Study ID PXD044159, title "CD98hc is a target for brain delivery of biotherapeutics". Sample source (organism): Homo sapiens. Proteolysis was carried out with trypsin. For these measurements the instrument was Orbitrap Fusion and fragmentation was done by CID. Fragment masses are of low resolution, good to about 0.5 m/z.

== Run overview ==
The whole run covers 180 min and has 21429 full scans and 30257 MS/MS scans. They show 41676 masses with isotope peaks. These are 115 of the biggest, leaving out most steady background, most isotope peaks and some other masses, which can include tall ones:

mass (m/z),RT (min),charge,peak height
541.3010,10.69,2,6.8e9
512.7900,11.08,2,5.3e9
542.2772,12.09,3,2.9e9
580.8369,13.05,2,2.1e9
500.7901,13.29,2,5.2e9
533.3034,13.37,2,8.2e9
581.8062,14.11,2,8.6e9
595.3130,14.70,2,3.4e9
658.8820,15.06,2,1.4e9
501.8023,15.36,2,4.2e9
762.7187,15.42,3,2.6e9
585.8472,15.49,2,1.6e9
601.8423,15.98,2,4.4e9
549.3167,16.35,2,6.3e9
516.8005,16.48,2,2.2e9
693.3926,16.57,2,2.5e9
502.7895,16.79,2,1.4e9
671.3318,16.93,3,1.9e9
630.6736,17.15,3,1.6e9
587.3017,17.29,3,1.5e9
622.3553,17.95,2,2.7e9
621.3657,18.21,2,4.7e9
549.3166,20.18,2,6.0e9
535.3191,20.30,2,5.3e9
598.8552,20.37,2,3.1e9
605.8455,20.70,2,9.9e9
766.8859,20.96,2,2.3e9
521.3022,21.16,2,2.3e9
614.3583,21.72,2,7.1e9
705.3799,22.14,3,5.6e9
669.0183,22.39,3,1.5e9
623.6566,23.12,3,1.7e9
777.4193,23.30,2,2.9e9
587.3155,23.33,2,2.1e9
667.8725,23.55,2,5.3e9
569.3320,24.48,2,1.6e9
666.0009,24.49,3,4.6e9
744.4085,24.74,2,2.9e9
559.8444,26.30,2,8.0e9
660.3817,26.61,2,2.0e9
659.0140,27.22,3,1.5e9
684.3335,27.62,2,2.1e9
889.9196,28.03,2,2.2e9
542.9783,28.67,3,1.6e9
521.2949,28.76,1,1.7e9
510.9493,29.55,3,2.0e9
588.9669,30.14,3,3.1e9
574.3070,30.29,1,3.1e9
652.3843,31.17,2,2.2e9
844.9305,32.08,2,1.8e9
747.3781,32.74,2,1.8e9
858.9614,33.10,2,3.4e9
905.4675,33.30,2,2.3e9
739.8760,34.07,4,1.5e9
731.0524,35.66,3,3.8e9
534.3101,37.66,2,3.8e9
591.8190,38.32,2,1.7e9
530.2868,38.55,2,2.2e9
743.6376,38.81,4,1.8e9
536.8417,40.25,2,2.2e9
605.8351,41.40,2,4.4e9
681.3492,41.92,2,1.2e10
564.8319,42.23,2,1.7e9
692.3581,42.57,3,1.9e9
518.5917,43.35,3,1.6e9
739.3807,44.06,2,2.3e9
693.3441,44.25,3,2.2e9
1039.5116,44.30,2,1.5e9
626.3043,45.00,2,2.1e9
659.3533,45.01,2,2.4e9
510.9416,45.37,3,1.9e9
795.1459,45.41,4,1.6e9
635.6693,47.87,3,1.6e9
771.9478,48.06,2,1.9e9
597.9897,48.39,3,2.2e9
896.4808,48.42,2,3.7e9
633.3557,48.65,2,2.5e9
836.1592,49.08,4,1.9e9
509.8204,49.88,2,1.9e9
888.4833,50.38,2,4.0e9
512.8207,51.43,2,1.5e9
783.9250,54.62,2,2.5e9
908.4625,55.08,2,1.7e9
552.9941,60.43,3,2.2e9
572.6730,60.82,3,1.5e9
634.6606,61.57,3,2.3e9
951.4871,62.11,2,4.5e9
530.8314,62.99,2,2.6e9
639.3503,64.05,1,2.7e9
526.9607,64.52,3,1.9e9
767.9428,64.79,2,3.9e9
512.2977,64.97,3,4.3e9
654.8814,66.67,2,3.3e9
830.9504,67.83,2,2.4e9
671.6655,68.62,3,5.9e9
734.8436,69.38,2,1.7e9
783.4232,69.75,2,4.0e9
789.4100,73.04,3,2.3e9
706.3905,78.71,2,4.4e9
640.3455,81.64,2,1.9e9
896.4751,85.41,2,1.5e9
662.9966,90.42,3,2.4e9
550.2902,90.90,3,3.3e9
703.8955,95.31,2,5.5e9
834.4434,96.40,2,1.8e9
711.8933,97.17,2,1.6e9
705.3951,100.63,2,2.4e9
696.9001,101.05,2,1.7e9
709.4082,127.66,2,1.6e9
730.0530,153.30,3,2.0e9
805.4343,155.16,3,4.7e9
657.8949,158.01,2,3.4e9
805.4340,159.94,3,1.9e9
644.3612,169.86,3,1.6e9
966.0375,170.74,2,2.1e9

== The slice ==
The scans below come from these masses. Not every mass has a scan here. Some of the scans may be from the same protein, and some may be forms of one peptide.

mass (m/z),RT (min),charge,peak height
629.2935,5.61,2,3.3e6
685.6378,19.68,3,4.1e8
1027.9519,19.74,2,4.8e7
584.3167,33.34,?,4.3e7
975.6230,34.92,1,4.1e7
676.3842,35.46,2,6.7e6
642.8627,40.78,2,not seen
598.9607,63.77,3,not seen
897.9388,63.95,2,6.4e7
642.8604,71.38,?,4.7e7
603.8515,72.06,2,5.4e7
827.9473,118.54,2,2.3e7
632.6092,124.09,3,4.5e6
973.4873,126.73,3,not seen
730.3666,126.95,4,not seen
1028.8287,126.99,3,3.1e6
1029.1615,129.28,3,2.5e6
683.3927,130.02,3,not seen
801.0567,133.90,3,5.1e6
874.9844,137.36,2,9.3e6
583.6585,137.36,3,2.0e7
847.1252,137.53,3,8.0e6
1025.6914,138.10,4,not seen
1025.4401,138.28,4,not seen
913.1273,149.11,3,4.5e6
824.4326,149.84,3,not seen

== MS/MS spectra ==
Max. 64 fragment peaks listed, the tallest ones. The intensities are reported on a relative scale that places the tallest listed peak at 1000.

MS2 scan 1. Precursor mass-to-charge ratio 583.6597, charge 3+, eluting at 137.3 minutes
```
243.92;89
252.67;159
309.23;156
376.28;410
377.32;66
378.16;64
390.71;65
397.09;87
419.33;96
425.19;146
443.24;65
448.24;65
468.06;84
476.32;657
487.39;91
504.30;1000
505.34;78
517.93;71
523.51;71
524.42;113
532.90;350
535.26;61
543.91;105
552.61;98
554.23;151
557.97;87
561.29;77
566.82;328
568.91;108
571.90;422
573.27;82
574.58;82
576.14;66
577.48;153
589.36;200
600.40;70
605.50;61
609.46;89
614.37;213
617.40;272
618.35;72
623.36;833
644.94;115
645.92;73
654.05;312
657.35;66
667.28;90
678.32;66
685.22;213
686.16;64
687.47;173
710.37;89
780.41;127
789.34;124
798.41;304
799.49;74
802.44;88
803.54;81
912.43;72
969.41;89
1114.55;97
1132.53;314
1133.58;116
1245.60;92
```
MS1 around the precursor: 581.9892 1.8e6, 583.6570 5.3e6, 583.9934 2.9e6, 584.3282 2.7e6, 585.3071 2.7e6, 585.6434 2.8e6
Labelled peaks:
ion	m/z
y(2)	504.30
b(11)++	623.36
y(6)++	476.32
y(1)	376.28
y(7)++	532.90
b(10)++	566.82
b(10)	1132.53
y(9)++	654.05
b(7)	798.41
y(3)	617.40
b(11)-H2O++	614.37
b(6)	685.22
y(8)++	589.36
b(12)++	687.47
y(2)++	252.67
y(3)++	309.23
b(5)-H2O	554.23
b(4)-H2O	425.19
y(4)	780.41
b(10) isotope	1133.58
y(9)-H2O++	644.94
b(10)-H2O	1114.55
y(5)++	419.33
b(11)	1245.60
b(6)-H2O	667.28
b(9)	969.41
y(10)++	710.37
b(10)-H2O++	557.97
y(2) isotope	505.34
b(7) isotope	799.49
b(8)	912.43
y(3) isotope	618.35
y(3)-NH3	600.40
y(1) isotope	377.32
b(12)-H2O++	678.32
b(4)	443.24
b(6) isotope	686.16
Call: EEALELINGYIQK[TMT6plex], probability 99%

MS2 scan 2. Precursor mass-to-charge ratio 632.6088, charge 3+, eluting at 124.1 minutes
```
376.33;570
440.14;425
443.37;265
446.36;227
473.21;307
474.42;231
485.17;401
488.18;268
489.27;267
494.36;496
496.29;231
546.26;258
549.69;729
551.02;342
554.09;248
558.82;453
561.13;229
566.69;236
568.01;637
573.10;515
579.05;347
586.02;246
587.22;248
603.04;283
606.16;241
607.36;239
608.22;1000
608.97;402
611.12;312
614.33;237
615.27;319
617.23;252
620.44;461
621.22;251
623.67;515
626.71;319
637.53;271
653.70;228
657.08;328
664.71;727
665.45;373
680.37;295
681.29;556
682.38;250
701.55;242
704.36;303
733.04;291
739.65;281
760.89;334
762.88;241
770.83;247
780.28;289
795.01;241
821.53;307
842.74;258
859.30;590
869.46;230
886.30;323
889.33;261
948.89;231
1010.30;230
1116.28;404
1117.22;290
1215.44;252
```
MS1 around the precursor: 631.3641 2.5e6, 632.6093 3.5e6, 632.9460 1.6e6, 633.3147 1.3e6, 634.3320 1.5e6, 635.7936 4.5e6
Labelled peaks:
ion	m/z
b(8)++	608.22
b(7)-H2O++	549.69
b(9)++	664.71
y(4)	568.01
b(12)++	859.30
y(5)	681.29
b(6)++	494.36
b(7)++	558.82
y(3)	440.14
b(7)	1116.28
b(6)-H2O++	485.17
b(3)	579.05
b(5)	886.30
precursor-H2O+++	626.71
b(7) isotope	1117.22
y(6)	780.28
b(8)	1215.44
y(5) isotope	682.38
y(8)	1010.30
b(3)-H2O	561.13
Call: [TMT6plex]-EGYC[Carbamidomethyl]FTEVLQNM[Oxidation]C[Carbamidomethyl], probability 99%

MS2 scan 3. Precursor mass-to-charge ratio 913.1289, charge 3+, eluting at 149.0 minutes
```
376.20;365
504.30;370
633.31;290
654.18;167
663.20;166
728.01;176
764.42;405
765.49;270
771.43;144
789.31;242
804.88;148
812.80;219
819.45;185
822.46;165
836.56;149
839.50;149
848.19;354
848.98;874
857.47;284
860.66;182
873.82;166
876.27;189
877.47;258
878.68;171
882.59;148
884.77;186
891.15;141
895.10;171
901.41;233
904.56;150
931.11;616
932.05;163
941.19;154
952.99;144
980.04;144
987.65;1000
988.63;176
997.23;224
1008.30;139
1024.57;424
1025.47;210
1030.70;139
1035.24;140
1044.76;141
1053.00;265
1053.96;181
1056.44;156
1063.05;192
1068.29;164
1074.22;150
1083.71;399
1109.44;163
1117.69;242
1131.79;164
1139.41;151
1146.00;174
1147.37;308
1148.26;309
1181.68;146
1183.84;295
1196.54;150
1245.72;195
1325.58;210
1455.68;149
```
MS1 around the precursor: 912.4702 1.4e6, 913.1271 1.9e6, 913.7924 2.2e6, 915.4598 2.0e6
Labelled peaks:
ion	m/z
b(17)++	987.65
b(16)++	931.11
y(6)	1024.57
y(4)	764.42
y(2)	504.30
y(1)	376.20
y(3)	633.31
y(13)++ or b(15)++	857.47
b(18)++	1053.00
y(5)	877.47
b(19)++	1117.69
b(14)-H2O++	812.80
y(6) isotope	1025.47
b(11)	1325.58
b(12)++	728.01
b(11)++	663.20
b(9)	1139.41
y(8)	1196.54
b(20)++	1181.68
b(13)++	771.43
Call: [TMT6plex]-YTDVSSAADSVESTAFIMEQK[TMT6plex], probability 99%

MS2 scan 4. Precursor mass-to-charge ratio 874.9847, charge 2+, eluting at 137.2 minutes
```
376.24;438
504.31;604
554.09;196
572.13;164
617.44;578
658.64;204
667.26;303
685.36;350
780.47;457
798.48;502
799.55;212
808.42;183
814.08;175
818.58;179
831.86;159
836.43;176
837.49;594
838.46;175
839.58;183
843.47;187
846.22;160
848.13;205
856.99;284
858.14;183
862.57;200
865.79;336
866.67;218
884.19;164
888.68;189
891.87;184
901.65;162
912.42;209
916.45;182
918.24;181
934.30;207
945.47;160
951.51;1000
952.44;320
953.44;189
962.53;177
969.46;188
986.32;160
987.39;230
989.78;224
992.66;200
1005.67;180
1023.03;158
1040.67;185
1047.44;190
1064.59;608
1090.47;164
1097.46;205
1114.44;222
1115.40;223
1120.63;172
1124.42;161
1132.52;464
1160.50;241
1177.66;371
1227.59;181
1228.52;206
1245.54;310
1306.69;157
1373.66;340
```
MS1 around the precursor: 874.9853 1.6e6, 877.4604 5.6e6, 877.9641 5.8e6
The same neutral mass as scan 1, in a different charge state and at about the same time. The peaks in common include scan 1's b(8), b(9), b(10), b(11), y(1), y(2), y(3) and y(4).
Labelled peaks:
ion	m/z
y(6)	951.51
y(7)	1064.59
y(2)	504.31
y(5)	837.49
y(3)	617.44
b(7)	798.48
b(10)	1132.52
y(4)	780.47
y(1)	376.24
y(8)	1177.66
b(6)	685.36
b(12)	1373.66
precursor-H2O++	865.79
y(6) isotope	952.44
b(11)	1245.54
b(6)-H2O	667.26
b(10)-NH3	1115.40
b(10)-H2O	1114.44
b(7) isotope	799.55
b(8)	912.42
b(11)-NH3	1228.52
b(9)	969.46
b(11)-H2O	1227.59
y(5) isotope	838.46
b(5)	572.13
y(9)	1306.69
Call: EEALELINGYIQK[TMT6plex], probability 99%

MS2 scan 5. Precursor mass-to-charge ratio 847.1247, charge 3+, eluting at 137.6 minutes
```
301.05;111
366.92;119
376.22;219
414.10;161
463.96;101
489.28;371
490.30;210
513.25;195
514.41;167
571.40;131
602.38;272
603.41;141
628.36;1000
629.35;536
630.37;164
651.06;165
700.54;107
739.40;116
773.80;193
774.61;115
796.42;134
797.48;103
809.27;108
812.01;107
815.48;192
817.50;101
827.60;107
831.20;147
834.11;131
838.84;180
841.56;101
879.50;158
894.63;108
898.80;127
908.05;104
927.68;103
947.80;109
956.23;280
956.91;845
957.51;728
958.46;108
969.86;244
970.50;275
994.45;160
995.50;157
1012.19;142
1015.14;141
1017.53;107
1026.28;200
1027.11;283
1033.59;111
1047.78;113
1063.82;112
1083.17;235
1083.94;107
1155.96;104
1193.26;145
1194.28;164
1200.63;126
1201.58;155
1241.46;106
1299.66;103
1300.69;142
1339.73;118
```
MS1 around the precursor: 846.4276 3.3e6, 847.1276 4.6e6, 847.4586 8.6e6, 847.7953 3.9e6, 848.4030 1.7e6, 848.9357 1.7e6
Labelled peaks:
ion	m/z
b(4)	628.36
y(15)++	956.91
b(4) isotope	629.35
y(2)	489.28
y(3)	602.38
b(16)++	969.86
y(1)	376.22
b(17)++	1026.28
b(3)	513.25
b(8)	994.45
y(13)++ or b(7)	879.50
y(12)++	831.20
y(3) isotope	603.41
y(5)	796.42
b(9)++	571.40
y(8)	1200.63
b(11)	1339.73
y(4)	739.40
y(17)++	1063.82
b(1)	301.05
y(14)++	908.05
y(9)	1299.66
Call: [TMT6plex]-ALVDPGPDFVVC[Carbamidomethyl]DEGHILK[TMT6plex], probability 99%

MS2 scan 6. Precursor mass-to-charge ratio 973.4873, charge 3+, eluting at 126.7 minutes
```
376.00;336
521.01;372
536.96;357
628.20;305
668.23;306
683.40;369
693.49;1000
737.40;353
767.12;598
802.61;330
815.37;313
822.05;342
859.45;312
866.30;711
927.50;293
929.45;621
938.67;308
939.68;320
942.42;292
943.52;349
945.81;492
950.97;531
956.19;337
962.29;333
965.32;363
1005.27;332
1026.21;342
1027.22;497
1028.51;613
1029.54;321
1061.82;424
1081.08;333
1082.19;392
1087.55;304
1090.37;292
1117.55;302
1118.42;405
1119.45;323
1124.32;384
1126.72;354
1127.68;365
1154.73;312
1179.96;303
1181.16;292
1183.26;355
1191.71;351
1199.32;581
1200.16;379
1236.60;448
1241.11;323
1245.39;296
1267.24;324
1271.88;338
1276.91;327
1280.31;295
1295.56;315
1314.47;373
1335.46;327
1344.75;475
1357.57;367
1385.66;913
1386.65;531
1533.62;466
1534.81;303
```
Labelled peaks:
ion	m/z
b(11)++	693.49
b(11)	1385.66
y(5)	866.30
b(6)	929.45
b(7)	1028.51
y(12)++	767.12
b(11) isotope	1386.65
b(18)++	1027.22
y(16)++	945.81
y(12)	1533.62
y(9)	1236.60
b(10)	1314.47
y(6)	965.32
y(4)	737.40
b(22)++	1271.88
y(1)	376.00
b(7) isotope	1029.54
y(12) isotope	1534.81
b(16)++	927.50
Call: [TMT6plex]-C[Carbamidomethyl]PVMLVVGDNAPAEDGVVEC[Carbamidomethyl]NSK[TMT6plex], probability 99%

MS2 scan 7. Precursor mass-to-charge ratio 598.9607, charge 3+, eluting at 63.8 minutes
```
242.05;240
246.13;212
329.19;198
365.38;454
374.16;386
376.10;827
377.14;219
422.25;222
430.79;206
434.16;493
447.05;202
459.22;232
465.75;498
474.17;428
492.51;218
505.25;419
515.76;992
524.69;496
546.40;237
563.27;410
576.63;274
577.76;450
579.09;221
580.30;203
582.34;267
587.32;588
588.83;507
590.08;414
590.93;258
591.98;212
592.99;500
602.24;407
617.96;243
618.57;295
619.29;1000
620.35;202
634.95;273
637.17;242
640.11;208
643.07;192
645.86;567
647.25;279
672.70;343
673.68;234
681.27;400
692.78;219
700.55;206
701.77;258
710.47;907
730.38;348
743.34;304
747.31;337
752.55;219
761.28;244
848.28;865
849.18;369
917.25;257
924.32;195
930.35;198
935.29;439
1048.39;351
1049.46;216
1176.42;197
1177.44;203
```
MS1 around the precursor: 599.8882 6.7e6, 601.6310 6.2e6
Labelled peaks:
ion	m/z
y(3)	619.29
b(9)-H2O++	515.76
b(12)++	710.47
b(7)	848.28
y(1)	376.10
b(11)++	645.86
b(10)++	588.83
precursor-H2O+++	592.99
b(9)++	524.69
b(3)	434.16
b(8)	935.29
y(6)++	474.17
y(2)	505.25
y(10)++	681.27
y(4)++	374.16
b(7) isotope	849.18
b(9)	1048.39
y(4)	747.31
y(11)++	761.28
b(8)-H2O++	459.22
y(1) isotope	377.14
b(9) isotope	1049.46
a(2)	246.13
y(5)++	430.79
y(3) isotope	620.35
b(10)	1176.42
Call: C[Carbamidomethyl]IC[Carbamidomethyl]PPGYSLQNEK[TMT6plex], probability 99%

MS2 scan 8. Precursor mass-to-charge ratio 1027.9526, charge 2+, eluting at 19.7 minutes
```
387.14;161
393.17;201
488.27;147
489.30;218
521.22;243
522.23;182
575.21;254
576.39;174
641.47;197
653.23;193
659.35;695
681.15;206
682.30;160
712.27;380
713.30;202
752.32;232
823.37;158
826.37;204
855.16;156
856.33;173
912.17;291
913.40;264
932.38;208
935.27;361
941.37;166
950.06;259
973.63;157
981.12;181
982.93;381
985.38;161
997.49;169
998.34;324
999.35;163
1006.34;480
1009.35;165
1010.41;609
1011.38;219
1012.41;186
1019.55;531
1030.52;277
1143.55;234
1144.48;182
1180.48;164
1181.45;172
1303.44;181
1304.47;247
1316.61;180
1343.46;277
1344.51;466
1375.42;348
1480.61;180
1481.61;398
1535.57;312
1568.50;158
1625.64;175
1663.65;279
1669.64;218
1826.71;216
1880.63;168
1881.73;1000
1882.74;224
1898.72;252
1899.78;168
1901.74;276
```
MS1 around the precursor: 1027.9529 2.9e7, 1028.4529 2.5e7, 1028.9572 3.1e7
Labelled peaks:
ion	m/z
y(6)	712.27
a(6)	998.34
b(9)	1343.46
y(5)	575.21
b(2)	521.22
y(10)	1143.55
b(4)	752.32
y(8)	932.38
b(3)	681.15
y(6) isotope	713.30
b(1)	393.17
a(3)	653.23
y(10) isotope	1144.48
y(11)	1303.44
b(10)	1480.61
b(14)	1880.63
b(6)-NH3	1009.35
b(8)	1180.48
y(3)	387.14
y(4)	488.27
Call: [TMT6plex]-YQC[Carbamidomethyl]AC[Carbamidomethyl]NPGYHSTPDR, probability 99%

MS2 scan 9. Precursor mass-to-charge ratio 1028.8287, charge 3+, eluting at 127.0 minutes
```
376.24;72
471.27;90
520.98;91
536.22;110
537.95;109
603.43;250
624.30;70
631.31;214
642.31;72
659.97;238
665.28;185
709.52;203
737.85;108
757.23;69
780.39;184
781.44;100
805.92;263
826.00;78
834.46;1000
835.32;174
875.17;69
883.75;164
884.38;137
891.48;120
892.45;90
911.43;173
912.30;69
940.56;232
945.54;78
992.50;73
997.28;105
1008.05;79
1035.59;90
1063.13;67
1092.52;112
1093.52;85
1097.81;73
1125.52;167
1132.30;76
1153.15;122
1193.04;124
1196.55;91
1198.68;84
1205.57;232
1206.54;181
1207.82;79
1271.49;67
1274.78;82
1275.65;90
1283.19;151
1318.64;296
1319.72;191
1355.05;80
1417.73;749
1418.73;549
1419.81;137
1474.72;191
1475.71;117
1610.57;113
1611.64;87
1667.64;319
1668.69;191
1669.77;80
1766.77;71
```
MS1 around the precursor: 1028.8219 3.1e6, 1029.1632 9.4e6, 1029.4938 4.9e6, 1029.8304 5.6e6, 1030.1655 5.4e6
Labelled peaks:
ion	m/z
y(13)++	834.46
b(11)	1417.73
b(11) isotope	1418.73
y(13)	1667.64
b(10)	1318.64
y(12)++	805.92
b(9)++ or a(3)	603.43
b(10)++	659.97
b(9)	1205.57
y(15)++	940.56
b(3)	631.31
b(11)++	709.52
b(12)	1474.72
b(10) isotope	1319.72
y(13) isotope	1668.69
y(3)	665.28
y(4)	780.39
b(9) isotope	1206.54
y(5)	911.43
y(7)	1125.52
y(14)++	883.75
b(20)++	1153.15
b(5)	891.48
b(12) isotope	1475.71
y(12)	1610.57
b(8)	1092.52
y(2)	536.22
b(12)++	737.85
y(16)++	997.28
y(4) isotope	781.44
y(8)	1196.55
b(7)	1035.59
b(2)	471.27
y(12) isotope	1611.64
b(8) isotope	1093.52
y(19)++	1097.81
y(9)++	642.31
y(1)	376.24
y(14)	1766.77
y(5) isotope	912.30
y(11)++	757.23
Call: [TMT6plex]-QIC[Carbamidomethyl]PYGSGIIVGPDDSAVDMDEC[Carbamidomethyl]K[TMT6plex], probability 99%

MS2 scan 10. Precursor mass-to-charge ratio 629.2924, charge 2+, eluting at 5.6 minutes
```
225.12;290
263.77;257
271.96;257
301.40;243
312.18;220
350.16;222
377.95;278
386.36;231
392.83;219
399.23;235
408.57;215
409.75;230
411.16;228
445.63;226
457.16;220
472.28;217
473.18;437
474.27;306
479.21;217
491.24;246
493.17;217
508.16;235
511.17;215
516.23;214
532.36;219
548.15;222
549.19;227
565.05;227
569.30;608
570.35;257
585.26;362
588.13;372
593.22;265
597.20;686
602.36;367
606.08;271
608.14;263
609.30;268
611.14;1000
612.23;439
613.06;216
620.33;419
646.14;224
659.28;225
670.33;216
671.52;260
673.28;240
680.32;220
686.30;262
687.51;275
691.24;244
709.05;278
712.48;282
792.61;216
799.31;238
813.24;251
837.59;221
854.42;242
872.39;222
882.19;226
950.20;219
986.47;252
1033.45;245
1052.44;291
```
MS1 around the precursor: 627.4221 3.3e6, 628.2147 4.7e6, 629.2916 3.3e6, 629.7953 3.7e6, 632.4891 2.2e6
Labelled peaks:
ion	m/z
precursor-H2O++	620.33
b(2)	225.12
b(6)	709.05
y(5)	686.30
y(2)	271.96
b(8)	986.47
y(8)	1033.45
b(6)-H2O	691.24
y(6)	799.31
y(4)	549.19
b(7)	872.39
b(3)	312.18
Call: SHSM[Oxidation]IHYNPR, probability 99%

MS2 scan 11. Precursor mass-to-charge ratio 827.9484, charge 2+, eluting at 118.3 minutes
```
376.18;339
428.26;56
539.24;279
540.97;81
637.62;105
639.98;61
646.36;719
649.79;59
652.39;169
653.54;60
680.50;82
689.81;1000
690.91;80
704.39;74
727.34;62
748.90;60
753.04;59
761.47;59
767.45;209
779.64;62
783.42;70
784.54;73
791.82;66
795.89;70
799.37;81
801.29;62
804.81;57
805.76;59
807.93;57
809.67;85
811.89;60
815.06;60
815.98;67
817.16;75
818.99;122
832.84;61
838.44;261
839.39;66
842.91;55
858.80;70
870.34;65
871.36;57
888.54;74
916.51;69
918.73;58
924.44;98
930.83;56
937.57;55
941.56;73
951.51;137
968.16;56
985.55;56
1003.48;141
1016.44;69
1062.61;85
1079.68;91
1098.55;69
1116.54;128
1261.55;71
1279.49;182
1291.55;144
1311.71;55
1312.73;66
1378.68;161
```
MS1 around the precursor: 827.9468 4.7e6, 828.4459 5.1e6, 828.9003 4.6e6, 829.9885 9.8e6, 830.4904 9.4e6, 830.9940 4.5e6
Labelled peaks:
ion	m/z
y(10)++	689.81
y(9)++	646.36
y(1)	376.18
y(2)	539.24
y(5)	838.44
y(4)	767.45
b(11)	1279.49
y(3)	652.39
y(10)	1378.68
y(9)	1291.55
b(9)	1003.48
y(6)	951.51
b(10)	1116.54
precursor-H2O++	818.99
y(7)	1079.68
y(7)-NH3	1062.61
b(7)-H2O	799.37
b(6)	704.39
b(8)	888.54
b(11)-H2O	1261.55
b(10)-H2O	1098.55
y(5) isotope	839.39
b(8)-H2O	870.34
y(3) isotope	653.54
b(9)-H2O	985.55
Call: YISPDQLADLYK[TMT6plex], probability 99%

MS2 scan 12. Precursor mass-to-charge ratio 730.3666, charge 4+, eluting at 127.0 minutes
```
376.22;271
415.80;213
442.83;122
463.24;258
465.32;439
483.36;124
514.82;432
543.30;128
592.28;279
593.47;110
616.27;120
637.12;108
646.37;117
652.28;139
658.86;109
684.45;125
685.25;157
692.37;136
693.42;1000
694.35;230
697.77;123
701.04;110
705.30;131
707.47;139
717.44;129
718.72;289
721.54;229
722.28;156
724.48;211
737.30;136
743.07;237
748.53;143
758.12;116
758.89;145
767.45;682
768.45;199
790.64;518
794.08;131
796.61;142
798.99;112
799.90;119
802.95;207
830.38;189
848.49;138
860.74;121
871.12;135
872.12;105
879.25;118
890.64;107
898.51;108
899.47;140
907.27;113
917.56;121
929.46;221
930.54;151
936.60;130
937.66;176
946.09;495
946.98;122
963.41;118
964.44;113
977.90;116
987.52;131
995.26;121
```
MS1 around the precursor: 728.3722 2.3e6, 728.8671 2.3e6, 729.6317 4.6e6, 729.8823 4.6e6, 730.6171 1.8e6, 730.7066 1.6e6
The same neutral mass as scan 6, in a different charge state and at about the same time. Recurring here: that scan's b(6), b(11)++, y(1), y(4), y(12)++ and y(16)++.
Labelled peaks:
ion	m/z
b(11)++	693.42
y(12)++	767.45
y(16)++	946.09
b(6)++	465.32
b(7)++	514.82
y(11)++	718.72
y(1)	376.22
y(2)	463.24
b(6)	929.46
y(13)++	802.95
b(5)	830.38
b(6) isotope	930.54
b(15)++	899.47
y(4)	737.30
b(4)	717.44
y(15)++	917.56
Call: [TMT6plex]-C[Carbamidomethyl]PVMLVVGDNAPAEDGVVEC[Carbamidomethyl]NSK[TMT6plex], probability 99%

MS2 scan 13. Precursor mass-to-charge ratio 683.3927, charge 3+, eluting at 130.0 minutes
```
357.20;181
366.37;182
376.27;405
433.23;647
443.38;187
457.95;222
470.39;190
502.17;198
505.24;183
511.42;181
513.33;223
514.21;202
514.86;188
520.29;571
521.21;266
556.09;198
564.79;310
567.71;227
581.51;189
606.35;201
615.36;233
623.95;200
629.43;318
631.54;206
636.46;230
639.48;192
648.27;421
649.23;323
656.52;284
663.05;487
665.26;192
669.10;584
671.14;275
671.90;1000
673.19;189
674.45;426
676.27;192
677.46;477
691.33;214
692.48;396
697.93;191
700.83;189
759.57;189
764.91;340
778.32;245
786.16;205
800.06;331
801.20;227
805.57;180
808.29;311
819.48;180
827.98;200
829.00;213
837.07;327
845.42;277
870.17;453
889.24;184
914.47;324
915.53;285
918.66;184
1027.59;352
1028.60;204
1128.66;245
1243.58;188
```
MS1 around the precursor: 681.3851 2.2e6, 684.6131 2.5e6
Labelled peaks:
ion	m/z
y(2)	433.23
y(3)	520.29
precursor-H2O+++	677.46
y(4)	648.27
y(1)	376.27
b(7)	1027.59
b(11)++	764.91
b(13)++	837.07
b(6)	914.47
b(12)++	808.29
b(8)++	564.79
y(3) isotope	521.21
b(8)	1128.66
y(8)++	567.71
b(7) isotope	1028.60
b(13)-H2O++	827.98
b(10)++	700.83
b(9)	1243.58
b(7)-H2O++	505.24
y(7)++	511.42
y(5)	805.57
Call: [TMT6plex]-IDTIEIITDR[Deamidated]QSGK[TMT6plex], probability 90%

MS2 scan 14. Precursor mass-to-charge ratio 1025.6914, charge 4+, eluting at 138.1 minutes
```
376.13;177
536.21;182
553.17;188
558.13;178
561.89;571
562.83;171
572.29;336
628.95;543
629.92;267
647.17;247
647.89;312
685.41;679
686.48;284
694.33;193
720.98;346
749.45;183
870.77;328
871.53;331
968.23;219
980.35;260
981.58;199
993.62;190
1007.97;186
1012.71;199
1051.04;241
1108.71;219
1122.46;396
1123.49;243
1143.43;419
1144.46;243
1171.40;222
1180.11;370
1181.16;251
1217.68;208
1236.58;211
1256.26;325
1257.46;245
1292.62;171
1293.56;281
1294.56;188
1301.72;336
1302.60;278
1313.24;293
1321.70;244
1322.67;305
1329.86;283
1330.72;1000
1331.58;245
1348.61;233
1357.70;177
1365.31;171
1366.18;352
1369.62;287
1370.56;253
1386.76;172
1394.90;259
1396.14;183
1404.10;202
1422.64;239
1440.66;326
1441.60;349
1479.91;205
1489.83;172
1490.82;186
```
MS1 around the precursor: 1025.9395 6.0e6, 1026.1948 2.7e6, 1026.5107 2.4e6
Labelled peaks:
ion	m/z
b(9)++	685.41
y(8)++	561.89
b(8)++	628.95
b(7)	1143.43
y(8)	1122.46
y(19)++	1180.11
b(10) isotope	1441.60
b(10)++	720.98
y(21)++	1301.72
b(7)++	572.29
b(10)	1440.66
b(9)	1369.62
y(22)++	1329.86
y(10)	1293.56
b(6)	980.35
b(9) isotope	1370.56
y(8) isotope	1123.49
b(7) isotope	1144.46
b(17)++	1108.71
y(9)	1236.58
y(4)	694.33
y(10) isotope	1294.56
b(11)++	749.45
y(2)	536.21
y(1)	376.13
y(21)-H2O++	1292.62
Call: [TMT6plex]-C[Carbamidomethyl]EC[Carbamidomethyl]PFGYILAGNEC[Carbamidomethyl]VDTDEC[Carbamidomethyl]SVGNPC[Carbamidomethyl]GNGTC[Carbamidomethyl]K[TMT6plex] with an M+1 precursor, probability 50% or [TMT6plex]-C[Carbamidomethyl]EC[Carbamidomethyl]PFGYILAGN[Deamidated]EC[Carbamidomethyl]VDTDEC[Carbamidomethyl]SVGNPC[Carbamidomethyl]GNGTC[Carbamidomethyl]K[TMT6plex], probability 20% or [TMT6plex]-C[Carbamidomethyl]EC[Carbamidomethyl]PFGYILAGNEC[Carbamidomethyl]VDTDEC[Carbamidomethyl]SVGN[Deamidated]PC[Carbamidomethyl]GNGTC[Carbamidomethyl]K[TMT6plex], probability 5% or [TMT6plex]-C[Carbamidomethyl]EC[Carbamidomethyl]PFGYILAGNEC[Carbamidomethyl]VDTDEC[Carbamidomethyl]SVGNPC[Carbamidomethyl]GN[Deamidated]GTC[Carbamidomethyl]K[TMT6plex], probability 5%

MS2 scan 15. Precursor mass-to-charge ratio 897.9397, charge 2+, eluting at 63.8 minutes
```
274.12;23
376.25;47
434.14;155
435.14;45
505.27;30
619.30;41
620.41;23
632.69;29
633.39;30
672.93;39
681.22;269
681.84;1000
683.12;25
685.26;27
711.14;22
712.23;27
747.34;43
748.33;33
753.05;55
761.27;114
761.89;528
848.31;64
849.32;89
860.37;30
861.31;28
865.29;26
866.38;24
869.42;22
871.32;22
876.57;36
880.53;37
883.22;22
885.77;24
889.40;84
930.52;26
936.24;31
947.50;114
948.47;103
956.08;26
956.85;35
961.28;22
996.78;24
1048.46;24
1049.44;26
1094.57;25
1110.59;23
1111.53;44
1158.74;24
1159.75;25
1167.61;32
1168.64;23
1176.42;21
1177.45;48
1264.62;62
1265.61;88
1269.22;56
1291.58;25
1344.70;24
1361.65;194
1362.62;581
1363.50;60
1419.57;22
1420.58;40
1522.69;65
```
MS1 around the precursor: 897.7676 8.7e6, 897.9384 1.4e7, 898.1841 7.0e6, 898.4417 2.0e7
Same neutral mass as scan 7, at another charge and at about the same time. Shared peaks include that scan's b(7), b(9), b(10), y(1), y(2), y(3), y(4) and y(11)++.
Labelled peaks:
ion	m/z
y(10)++	681.84
y(10)	1361.65
b(3)	434.14
y(11)++	761.27
y(6)	947.50
b(7)	848.31
y(9)	1264.62
y(1)	376.25
b(3) isotope	435.14
y(4)	747.34
y(3)	619.30
y(8)	1167.61
y(5)	860.37
y(2)	505.27
b(6)	685.26
y(6)-NH3	930.52
y(10)-NH3	1344.70
b(9)	1048.46
y(8) isotope	1168.64
b(2)	274.12
y(7)	1110.59
b(12)	1419.57
b(10)	1176.42
Call: C[Carbamidomethyl]IC[Carbamidomethyl]PPGYSLQNEK[TMT6plex], probability 99%

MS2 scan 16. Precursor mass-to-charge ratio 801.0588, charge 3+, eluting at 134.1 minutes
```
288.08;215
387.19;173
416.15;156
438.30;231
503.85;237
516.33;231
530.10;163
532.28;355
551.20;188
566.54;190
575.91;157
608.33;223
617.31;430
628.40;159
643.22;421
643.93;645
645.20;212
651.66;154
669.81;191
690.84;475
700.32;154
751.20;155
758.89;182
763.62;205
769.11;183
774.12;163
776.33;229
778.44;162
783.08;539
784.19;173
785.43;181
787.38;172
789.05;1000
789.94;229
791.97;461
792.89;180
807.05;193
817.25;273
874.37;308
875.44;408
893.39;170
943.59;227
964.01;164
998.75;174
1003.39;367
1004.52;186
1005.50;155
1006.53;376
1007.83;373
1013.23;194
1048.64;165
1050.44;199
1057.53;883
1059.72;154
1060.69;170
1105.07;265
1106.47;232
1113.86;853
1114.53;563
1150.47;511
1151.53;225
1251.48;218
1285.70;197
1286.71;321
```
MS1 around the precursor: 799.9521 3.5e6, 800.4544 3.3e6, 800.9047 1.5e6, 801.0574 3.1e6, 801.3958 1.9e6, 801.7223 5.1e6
Labelled peaks:
ion	m/z
b(17)++	1057.53
b(18)++	1113.86
y(9) or b(9)	1150.47
b(11)-H2O++	690.84
b(6)	875.44
b(7)	1006.53
b(16)++	1007.83
y(8)	1003.39
y(7)	874.37
b(18)-H2O++	1105.07
y(4)	516.33
b(5)	776.33
b(15)++	943.59
y(10) or b(10)	1251.48
y(2)	288.08
b(4)	645.20
y(11)++	669.81
y(8) isotope	1004.52
y(3)	387.19
b(17)-H2O++	1048.64
y(9)++ or b(9)++	575.91
b(2)	416.15
b(11)++	700.32
Call: [TMT6plex]-SVTQMVMGSTFEDDQEVIR, probability 99%

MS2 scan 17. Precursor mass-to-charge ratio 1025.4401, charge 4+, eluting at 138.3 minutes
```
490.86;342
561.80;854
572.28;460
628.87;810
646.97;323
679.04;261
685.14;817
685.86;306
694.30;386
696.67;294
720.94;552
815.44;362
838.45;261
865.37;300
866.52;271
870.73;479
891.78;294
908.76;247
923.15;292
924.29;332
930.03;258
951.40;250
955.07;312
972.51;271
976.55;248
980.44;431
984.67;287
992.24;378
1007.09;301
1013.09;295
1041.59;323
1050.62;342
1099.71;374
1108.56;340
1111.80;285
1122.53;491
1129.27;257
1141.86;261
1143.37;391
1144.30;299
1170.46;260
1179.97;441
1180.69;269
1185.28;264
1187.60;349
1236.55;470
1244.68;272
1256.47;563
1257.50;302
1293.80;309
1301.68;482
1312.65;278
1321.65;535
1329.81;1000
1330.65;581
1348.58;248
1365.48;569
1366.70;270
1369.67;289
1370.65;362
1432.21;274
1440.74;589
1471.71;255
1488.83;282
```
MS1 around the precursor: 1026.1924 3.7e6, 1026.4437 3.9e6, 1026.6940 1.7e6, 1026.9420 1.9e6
Labelled peaks:
ion	m/z
b(10)	1440.74
y(23)++	1365.48
b(8)	1256.47
y(8)	1122.53
y(21)++	1301.68
y(9)	1236.55
y(19)++	1179.97
b(6)	980.44
b(7)	1143.37
y(4)	694.30
b(17)-H2O++ or y(18)++	1099.71
y(17)++	1050.62
b(17)++	1108.56
y(10)	1293.80
b(8) isotope	1257.50
y(6)	865.37
b(7) isotope	1144.30
b(5)	923.15
b(9)	1369.67
b(23)++	1432.21
y(20)++	1244.68
b(3)	679.04
Call: [TMT6plex]-C[Carbamidomethyl]EC[Carbamidomethyl]PFGYILAGNEC[Carbamidomethyl]VDTDEC[Carbamidomethyl]SVGNPC[Carbamidomethyl]GNGTC[Carbamidomethyl]K[TMT6plex], probability 99%

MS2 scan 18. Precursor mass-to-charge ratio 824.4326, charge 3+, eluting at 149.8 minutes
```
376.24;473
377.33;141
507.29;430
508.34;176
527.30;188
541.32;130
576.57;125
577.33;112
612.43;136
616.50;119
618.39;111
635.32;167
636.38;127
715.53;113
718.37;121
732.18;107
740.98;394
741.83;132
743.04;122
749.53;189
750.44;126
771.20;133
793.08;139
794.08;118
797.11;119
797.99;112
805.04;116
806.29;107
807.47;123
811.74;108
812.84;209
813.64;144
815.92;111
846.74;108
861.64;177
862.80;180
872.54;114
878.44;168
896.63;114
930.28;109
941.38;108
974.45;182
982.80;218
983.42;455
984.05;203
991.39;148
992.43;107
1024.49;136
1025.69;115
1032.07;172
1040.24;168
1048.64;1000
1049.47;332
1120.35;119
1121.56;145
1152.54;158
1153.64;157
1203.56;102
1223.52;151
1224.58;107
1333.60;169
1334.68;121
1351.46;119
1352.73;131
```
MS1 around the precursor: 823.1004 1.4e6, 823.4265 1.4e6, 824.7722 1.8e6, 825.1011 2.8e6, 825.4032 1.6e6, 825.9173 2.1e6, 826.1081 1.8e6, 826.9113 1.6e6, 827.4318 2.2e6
Labelled peaks:
ion	m/z
b(18)++	1048.64
y(1)	376.24
b(17)++	983.42
y(2)	507.29
b(13)++	740.98
b(3)	527.30
y(2) isotope	508.34
y(5)	878.44
y(3)	635.32
b(10)	1152.54
b(11)	1223.52
y(6)	991.39
y(1) isotope	377.33
b(11)++	612.43
b(8)	1024.49
b(9)++	541.32
b(11) isotope	1224.58
y(6) isotope	992.43
Call: [TMT6plex]-PSLPAEAEGAAQELENQMK[TMT6plex], probability 99%

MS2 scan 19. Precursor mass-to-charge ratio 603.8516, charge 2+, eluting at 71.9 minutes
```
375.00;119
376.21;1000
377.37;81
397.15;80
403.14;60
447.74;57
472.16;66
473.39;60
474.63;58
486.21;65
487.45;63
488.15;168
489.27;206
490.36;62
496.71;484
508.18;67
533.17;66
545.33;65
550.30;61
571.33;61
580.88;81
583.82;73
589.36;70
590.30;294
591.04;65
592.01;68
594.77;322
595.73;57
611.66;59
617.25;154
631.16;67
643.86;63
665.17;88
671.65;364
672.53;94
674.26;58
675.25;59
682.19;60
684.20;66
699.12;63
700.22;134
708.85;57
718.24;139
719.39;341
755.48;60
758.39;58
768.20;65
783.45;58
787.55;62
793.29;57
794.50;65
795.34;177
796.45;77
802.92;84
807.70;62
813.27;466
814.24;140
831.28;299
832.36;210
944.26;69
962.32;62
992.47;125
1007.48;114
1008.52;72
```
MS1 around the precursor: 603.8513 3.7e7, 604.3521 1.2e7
Labelled peaks:
ion	m/z
y(1)	376.21
y(6)++	496.71
b(7)-H2O	813.27
y(4)	719.39
precursor-H2O++	594.77
b(7)	831.28
y(3)	590.30
y(2)	489.27
b(4)	488.15
b(5)	617.25
b(7)-H2O isotope	814.24
b(6)	718.24
b(6)-H2O	700.22
y(6)	992.47
b(3)	375.00
y(1) isotope	377.37
y(2) isotope	490.36
Call: TIC[Carbamidomethyl]IETIK[TMT6plex], probability 99%

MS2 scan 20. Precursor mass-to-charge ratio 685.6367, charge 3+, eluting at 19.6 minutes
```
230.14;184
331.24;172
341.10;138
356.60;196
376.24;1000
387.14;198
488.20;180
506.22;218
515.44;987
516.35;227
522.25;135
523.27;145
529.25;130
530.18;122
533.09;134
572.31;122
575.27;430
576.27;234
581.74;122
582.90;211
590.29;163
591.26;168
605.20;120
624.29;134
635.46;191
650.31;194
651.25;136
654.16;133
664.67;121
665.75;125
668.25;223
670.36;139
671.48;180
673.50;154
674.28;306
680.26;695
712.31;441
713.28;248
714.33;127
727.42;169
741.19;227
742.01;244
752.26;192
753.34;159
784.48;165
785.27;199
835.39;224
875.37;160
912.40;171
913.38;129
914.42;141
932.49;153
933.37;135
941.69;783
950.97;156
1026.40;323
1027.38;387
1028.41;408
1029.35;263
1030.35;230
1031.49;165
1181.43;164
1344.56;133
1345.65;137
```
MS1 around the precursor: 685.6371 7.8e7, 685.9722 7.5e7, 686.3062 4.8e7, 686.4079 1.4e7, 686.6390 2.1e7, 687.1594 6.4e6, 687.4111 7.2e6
The same neutral mass as scan 8, in a different charge state and at about the same time. Shared peaks include scan 8's b(4), y(3), y(4), y(5) and y(6).
Labelled peaks:
ion	m/z
y(9)++	515.44
y(6)	712.31
y(5)	575.27
b(6)	1026.40
y(6) isotope	713.28
y(3)	387.14
y(6)++	356.60
b(4)	752.26
y(4)	488.20
b(5)	912.40
b(11)++	784.48
y(7)	875.37
y(8)-H2O	914.42
y(10)++	572.31
b(8)-H2O++	581.74
Call: [TMT6plex]-YQC[Carbamidomethyl]AC[Carbamidomethyl]NPGYHSTPDR, probability 99%

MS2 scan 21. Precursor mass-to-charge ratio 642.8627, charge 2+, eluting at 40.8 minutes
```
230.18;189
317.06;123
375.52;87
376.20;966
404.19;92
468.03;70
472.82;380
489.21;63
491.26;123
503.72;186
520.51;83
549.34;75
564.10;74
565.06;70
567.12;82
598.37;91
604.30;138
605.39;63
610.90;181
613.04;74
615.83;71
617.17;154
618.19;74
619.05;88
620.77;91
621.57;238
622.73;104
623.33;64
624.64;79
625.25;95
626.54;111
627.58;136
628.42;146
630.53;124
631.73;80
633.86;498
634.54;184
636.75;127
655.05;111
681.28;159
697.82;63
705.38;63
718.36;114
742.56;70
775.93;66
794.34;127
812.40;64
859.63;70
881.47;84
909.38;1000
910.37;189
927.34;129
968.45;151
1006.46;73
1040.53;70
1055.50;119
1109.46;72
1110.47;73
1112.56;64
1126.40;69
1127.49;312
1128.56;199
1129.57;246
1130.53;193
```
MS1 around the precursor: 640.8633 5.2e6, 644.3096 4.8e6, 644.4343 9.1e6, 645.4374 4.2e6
Labelled peaks:
ion	m/z
b(6)	909.38
y(1) or a(2)	376.20
precursor-H2O++	633.86
b(6) isotope	910.37
b(4)	681.28
y(6)	968.45
y(3)	604.30
b(5)	794.34
y(2)	491.26
b(1)	317.06
y(4)	718.36
b(2)	404.19
y(5)	881.47
b(3)	567.12
b(3)-H2O	549.34
y(3) isotope	605.39
Call: [TMT6plex]-SSYNLDK[TMT6plex], probability 99%

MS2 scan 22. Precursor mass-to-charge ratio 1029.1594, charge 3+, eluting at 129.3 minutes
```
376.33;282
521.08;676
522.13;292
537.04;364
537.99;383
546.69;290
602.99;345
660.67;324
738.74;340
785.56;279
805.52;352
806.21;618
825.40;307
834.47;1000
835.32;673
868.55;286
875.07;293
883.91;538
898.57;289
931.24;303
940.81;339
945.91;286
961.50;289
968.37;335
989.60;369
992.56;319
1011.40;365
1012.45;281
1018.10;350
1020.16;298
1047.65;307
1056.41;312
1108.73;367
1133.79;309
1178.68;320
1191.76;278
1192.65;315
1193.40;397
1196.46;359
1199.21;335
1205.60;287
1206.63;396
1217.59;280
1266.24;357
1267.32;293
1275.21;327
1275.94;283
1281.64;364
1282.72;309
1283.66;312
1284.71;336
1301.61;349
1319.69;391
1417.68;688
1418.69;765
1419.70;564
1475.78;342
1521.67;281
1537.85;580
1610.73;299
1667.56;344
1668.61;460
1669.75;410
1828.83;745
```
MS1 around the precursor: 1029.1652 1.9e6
Relative to scan 9, this peptide measures about 0.99 Da heavier. Recurring here: that scan's y(1), y(8), y(12), y(12)++, y(13), y(13)++, y(14)++ and y(15)++.
Labelled peaks:
ion	m/z
y(13)++	834.47
b(11)	1418.69
y(12)++	806.21
b(11) isotope	1419.70
y(14)++	883.91
b(9)	1206.63
b(10)	1319.69
y(8)	1196.46
y(13)	1667.56
b(12)	1475.78
b(12)++	738.74
y(15)++	940.81
y(9)	1283.66
y(12)	1610.73
y(14)-H2O++	875.07
b(16)++	945.91
b(22)++	1275.94
y(1)	376.33
Call: [TMT6plex]-Q[Deamidated]IC[Carbamidomethyl]PYGSGIIVGPDDSAVDMDEC[Carbamidomethyl]K[TMT6plex], probability 60% or [TMT6plex]-QIC[Carbamidomethyl]PYGSGIIVGPDDSAVDMDEC[Carbamidomethyl]K[TMT6plex] with an M+1 precursor, probability 15%

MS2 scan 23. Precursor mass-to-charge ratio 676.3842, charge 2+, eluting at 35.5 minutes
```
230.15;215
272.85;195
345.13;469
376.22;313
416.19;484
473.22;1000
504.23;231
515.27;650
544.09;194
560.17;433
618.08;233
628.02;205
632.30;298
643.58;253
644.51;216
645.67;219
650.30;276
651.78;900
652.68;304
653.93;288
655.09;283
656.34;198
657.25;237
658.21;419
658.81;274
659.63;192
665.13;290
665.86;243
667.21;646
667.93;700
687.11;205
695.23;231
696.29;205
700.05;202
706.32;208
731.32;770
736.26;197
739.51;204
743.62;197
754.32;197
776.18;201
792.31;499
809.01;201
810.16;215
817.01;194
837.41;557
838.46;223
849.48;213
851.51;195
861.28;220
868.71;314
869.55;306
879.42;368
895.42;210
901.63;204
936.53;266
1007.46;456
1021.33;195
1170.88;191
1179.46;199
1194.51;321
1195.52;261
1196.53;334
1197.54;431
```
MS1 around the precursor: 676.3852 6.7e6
Labelled peaks:
ion	m/z
y(2)	473.22
b(3)	515.27
precursor-H2O++	667.21
y(5)	837.41
b(5)	792.31
b(2)	416.19
b(1)	345.13
y(7)	1007.46
y(3)	560.17
b(6)	879.42
y(1)	376.22
a(4)	650.30
y(6)	936.53
y(7)++	504.23
y(5) isotope	838.46
b(6)-H2O	861.28
y(4)-H2O	656.34
Call: [TMT6plex]-DAVYNSPK[TMT6plex], probability 99%

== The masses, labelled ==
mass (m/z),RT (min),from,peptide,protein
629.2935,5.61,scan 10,SHSM[Oxidation]IHYNPR,OLFML1
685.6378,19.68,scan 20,[TMT6plex]-YQC[Carbamidomethyl]AC[Carbamidomethyl]NPGYHSTPDR,FBN1
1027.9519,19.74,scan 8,[TMT6plex]-YQC[Carbamidomethyl]AC[Carbamidomethyl]NPGYHSTPDR,FBN1
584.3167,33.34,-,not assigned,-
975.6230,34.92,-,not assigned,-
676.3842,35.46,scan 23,[TMT6plex]-DAVYNSPK[TMT6plex],OLFML1
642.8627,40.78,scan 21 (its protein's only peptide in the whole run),[TMT6plex]-SSYNLDK[TMT6plex],CCRL2 (rests on one peptide)
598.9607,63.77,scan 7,C[Carbamidomethyl]IC[Carbamidomethyl]PPGYSLQNEK[TMT6plex],FBN1
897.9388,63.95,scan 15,C[Carbamidomethyl]IC[Carbamidomethyl]PPGYSLQNEK[TMT6plex],FBN1
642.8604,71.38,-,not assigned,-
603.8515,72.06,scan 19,TIC[Carbamidomethyl]IETIK[TMT6plex],FBN1
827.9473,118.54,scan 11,YISPDQLADLYK[TMT6plex],ENO1
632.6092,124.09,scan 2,[TMT6plex]-EGYC[Carbamidomethyl]FTEVLQNM[Oxidation]C[Carbamidomethyl],FBN1
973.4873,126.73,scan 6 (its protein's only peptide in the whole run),[TMT6plex]-C[Carbamidomethyl]PVMLVVGDNAPAEDGVVEC[Carbamidomethyl]NSK[TMT6plex],NDRG4 (rests on one peptide)
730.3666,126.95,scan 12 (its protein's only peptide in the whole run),[TMT6plex]-C[Carbamidomethyl]PVMLVVGDNAPAEDGVVEC[Carbamidomethyl]NSK[TMT6plex],NDRG4 (rests on one peptide)
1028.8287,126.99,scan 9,[TMT6plex]-QIC[Carbamidomethyl]PYGSGIIVGPDDSAVDMDEC[Carbamidomethyl]K[TMT6plex],FBN1
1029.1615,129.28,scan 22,[TMT6plex]-Q[Deamidated]IC[Carbamidomethyl]PYGSGIIVGPDDSAVDMDEC[Carbamidomethyl]K[TMT6plex] (uncertain),"FBN1, if the peptide is right"
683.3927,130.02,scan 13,[TMT6plex]-IDTIEIITDR[Deamidated]QSGK[TMT6plex],HNRNPA2B1
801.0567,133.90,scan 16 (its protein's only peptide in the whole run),[TMT6plex]-SVTQMVMGSTFEDDQEVIR,CYP20A1 (rests on one peptide)
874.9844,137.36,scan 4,EEALELINGYIQK[TMT6plex],PIN1
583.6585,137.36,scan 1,EEALELINGYIQK[TMT6plex],PIN1
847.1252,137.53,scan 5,[TMT6plex]-ALVDPGPDFVVC[Carbamidomethyl]DEGHILK[TMT6plex],ATRX
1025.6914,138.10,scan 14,[TMT6plex]-C[Carbamidomethyl]EC[Carbamidomethyl]PFGYILAGNEC[Carbamidomethyl]VDTDEC[Carbamidomethyl]SVGNPC[Carbamidomethyl]GNGTC[Carbamidomethyl]K[TMT6plex] with an M+1 precursor (modification uncertain),FBN1
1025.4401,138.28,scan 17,[TMT6plex]-C[Carbamidomethyl]EC[Carbamidomethyl]PFGYILAGNEC[Carbamidomethyl]VDTDEC[Carbamidomethyl]SVGNPC[Carbamidomethyl]GNGTC[Carbamidomethyl]K[TMT6plex],FBN1
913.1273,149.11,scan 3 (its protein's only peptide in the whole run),[TMT6plex]-YTDVSSAADSVESTAFIMEQK[TMT6plex],COBLL1 (rests on one peptide)
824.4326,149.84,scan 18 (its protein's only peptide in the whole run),[TMT6plex]-PSLPAEAEGAAQELENQMK[TMT6plex],TMEM120A (rests on one peptide)

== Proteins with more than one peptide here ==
- Scans 2, 7, 8, 9, 14, 15, 17, 19 and 20: 6 peptides of Fibrillin-1 (FBN1, P35555). These scans cover residues 843-850, 1178-1192, 1998-2010, 2109-2132, 2151-2182 and 2336-2348 of its 2871 residues. Scan 22 may belong here too.
- Scans 10 and 23: 2 peptides of Olfactomedin-like protein 1 (OLFML1, Q6UWY5). These scans cover residues 167-174 and 367-376 of its 402 residues.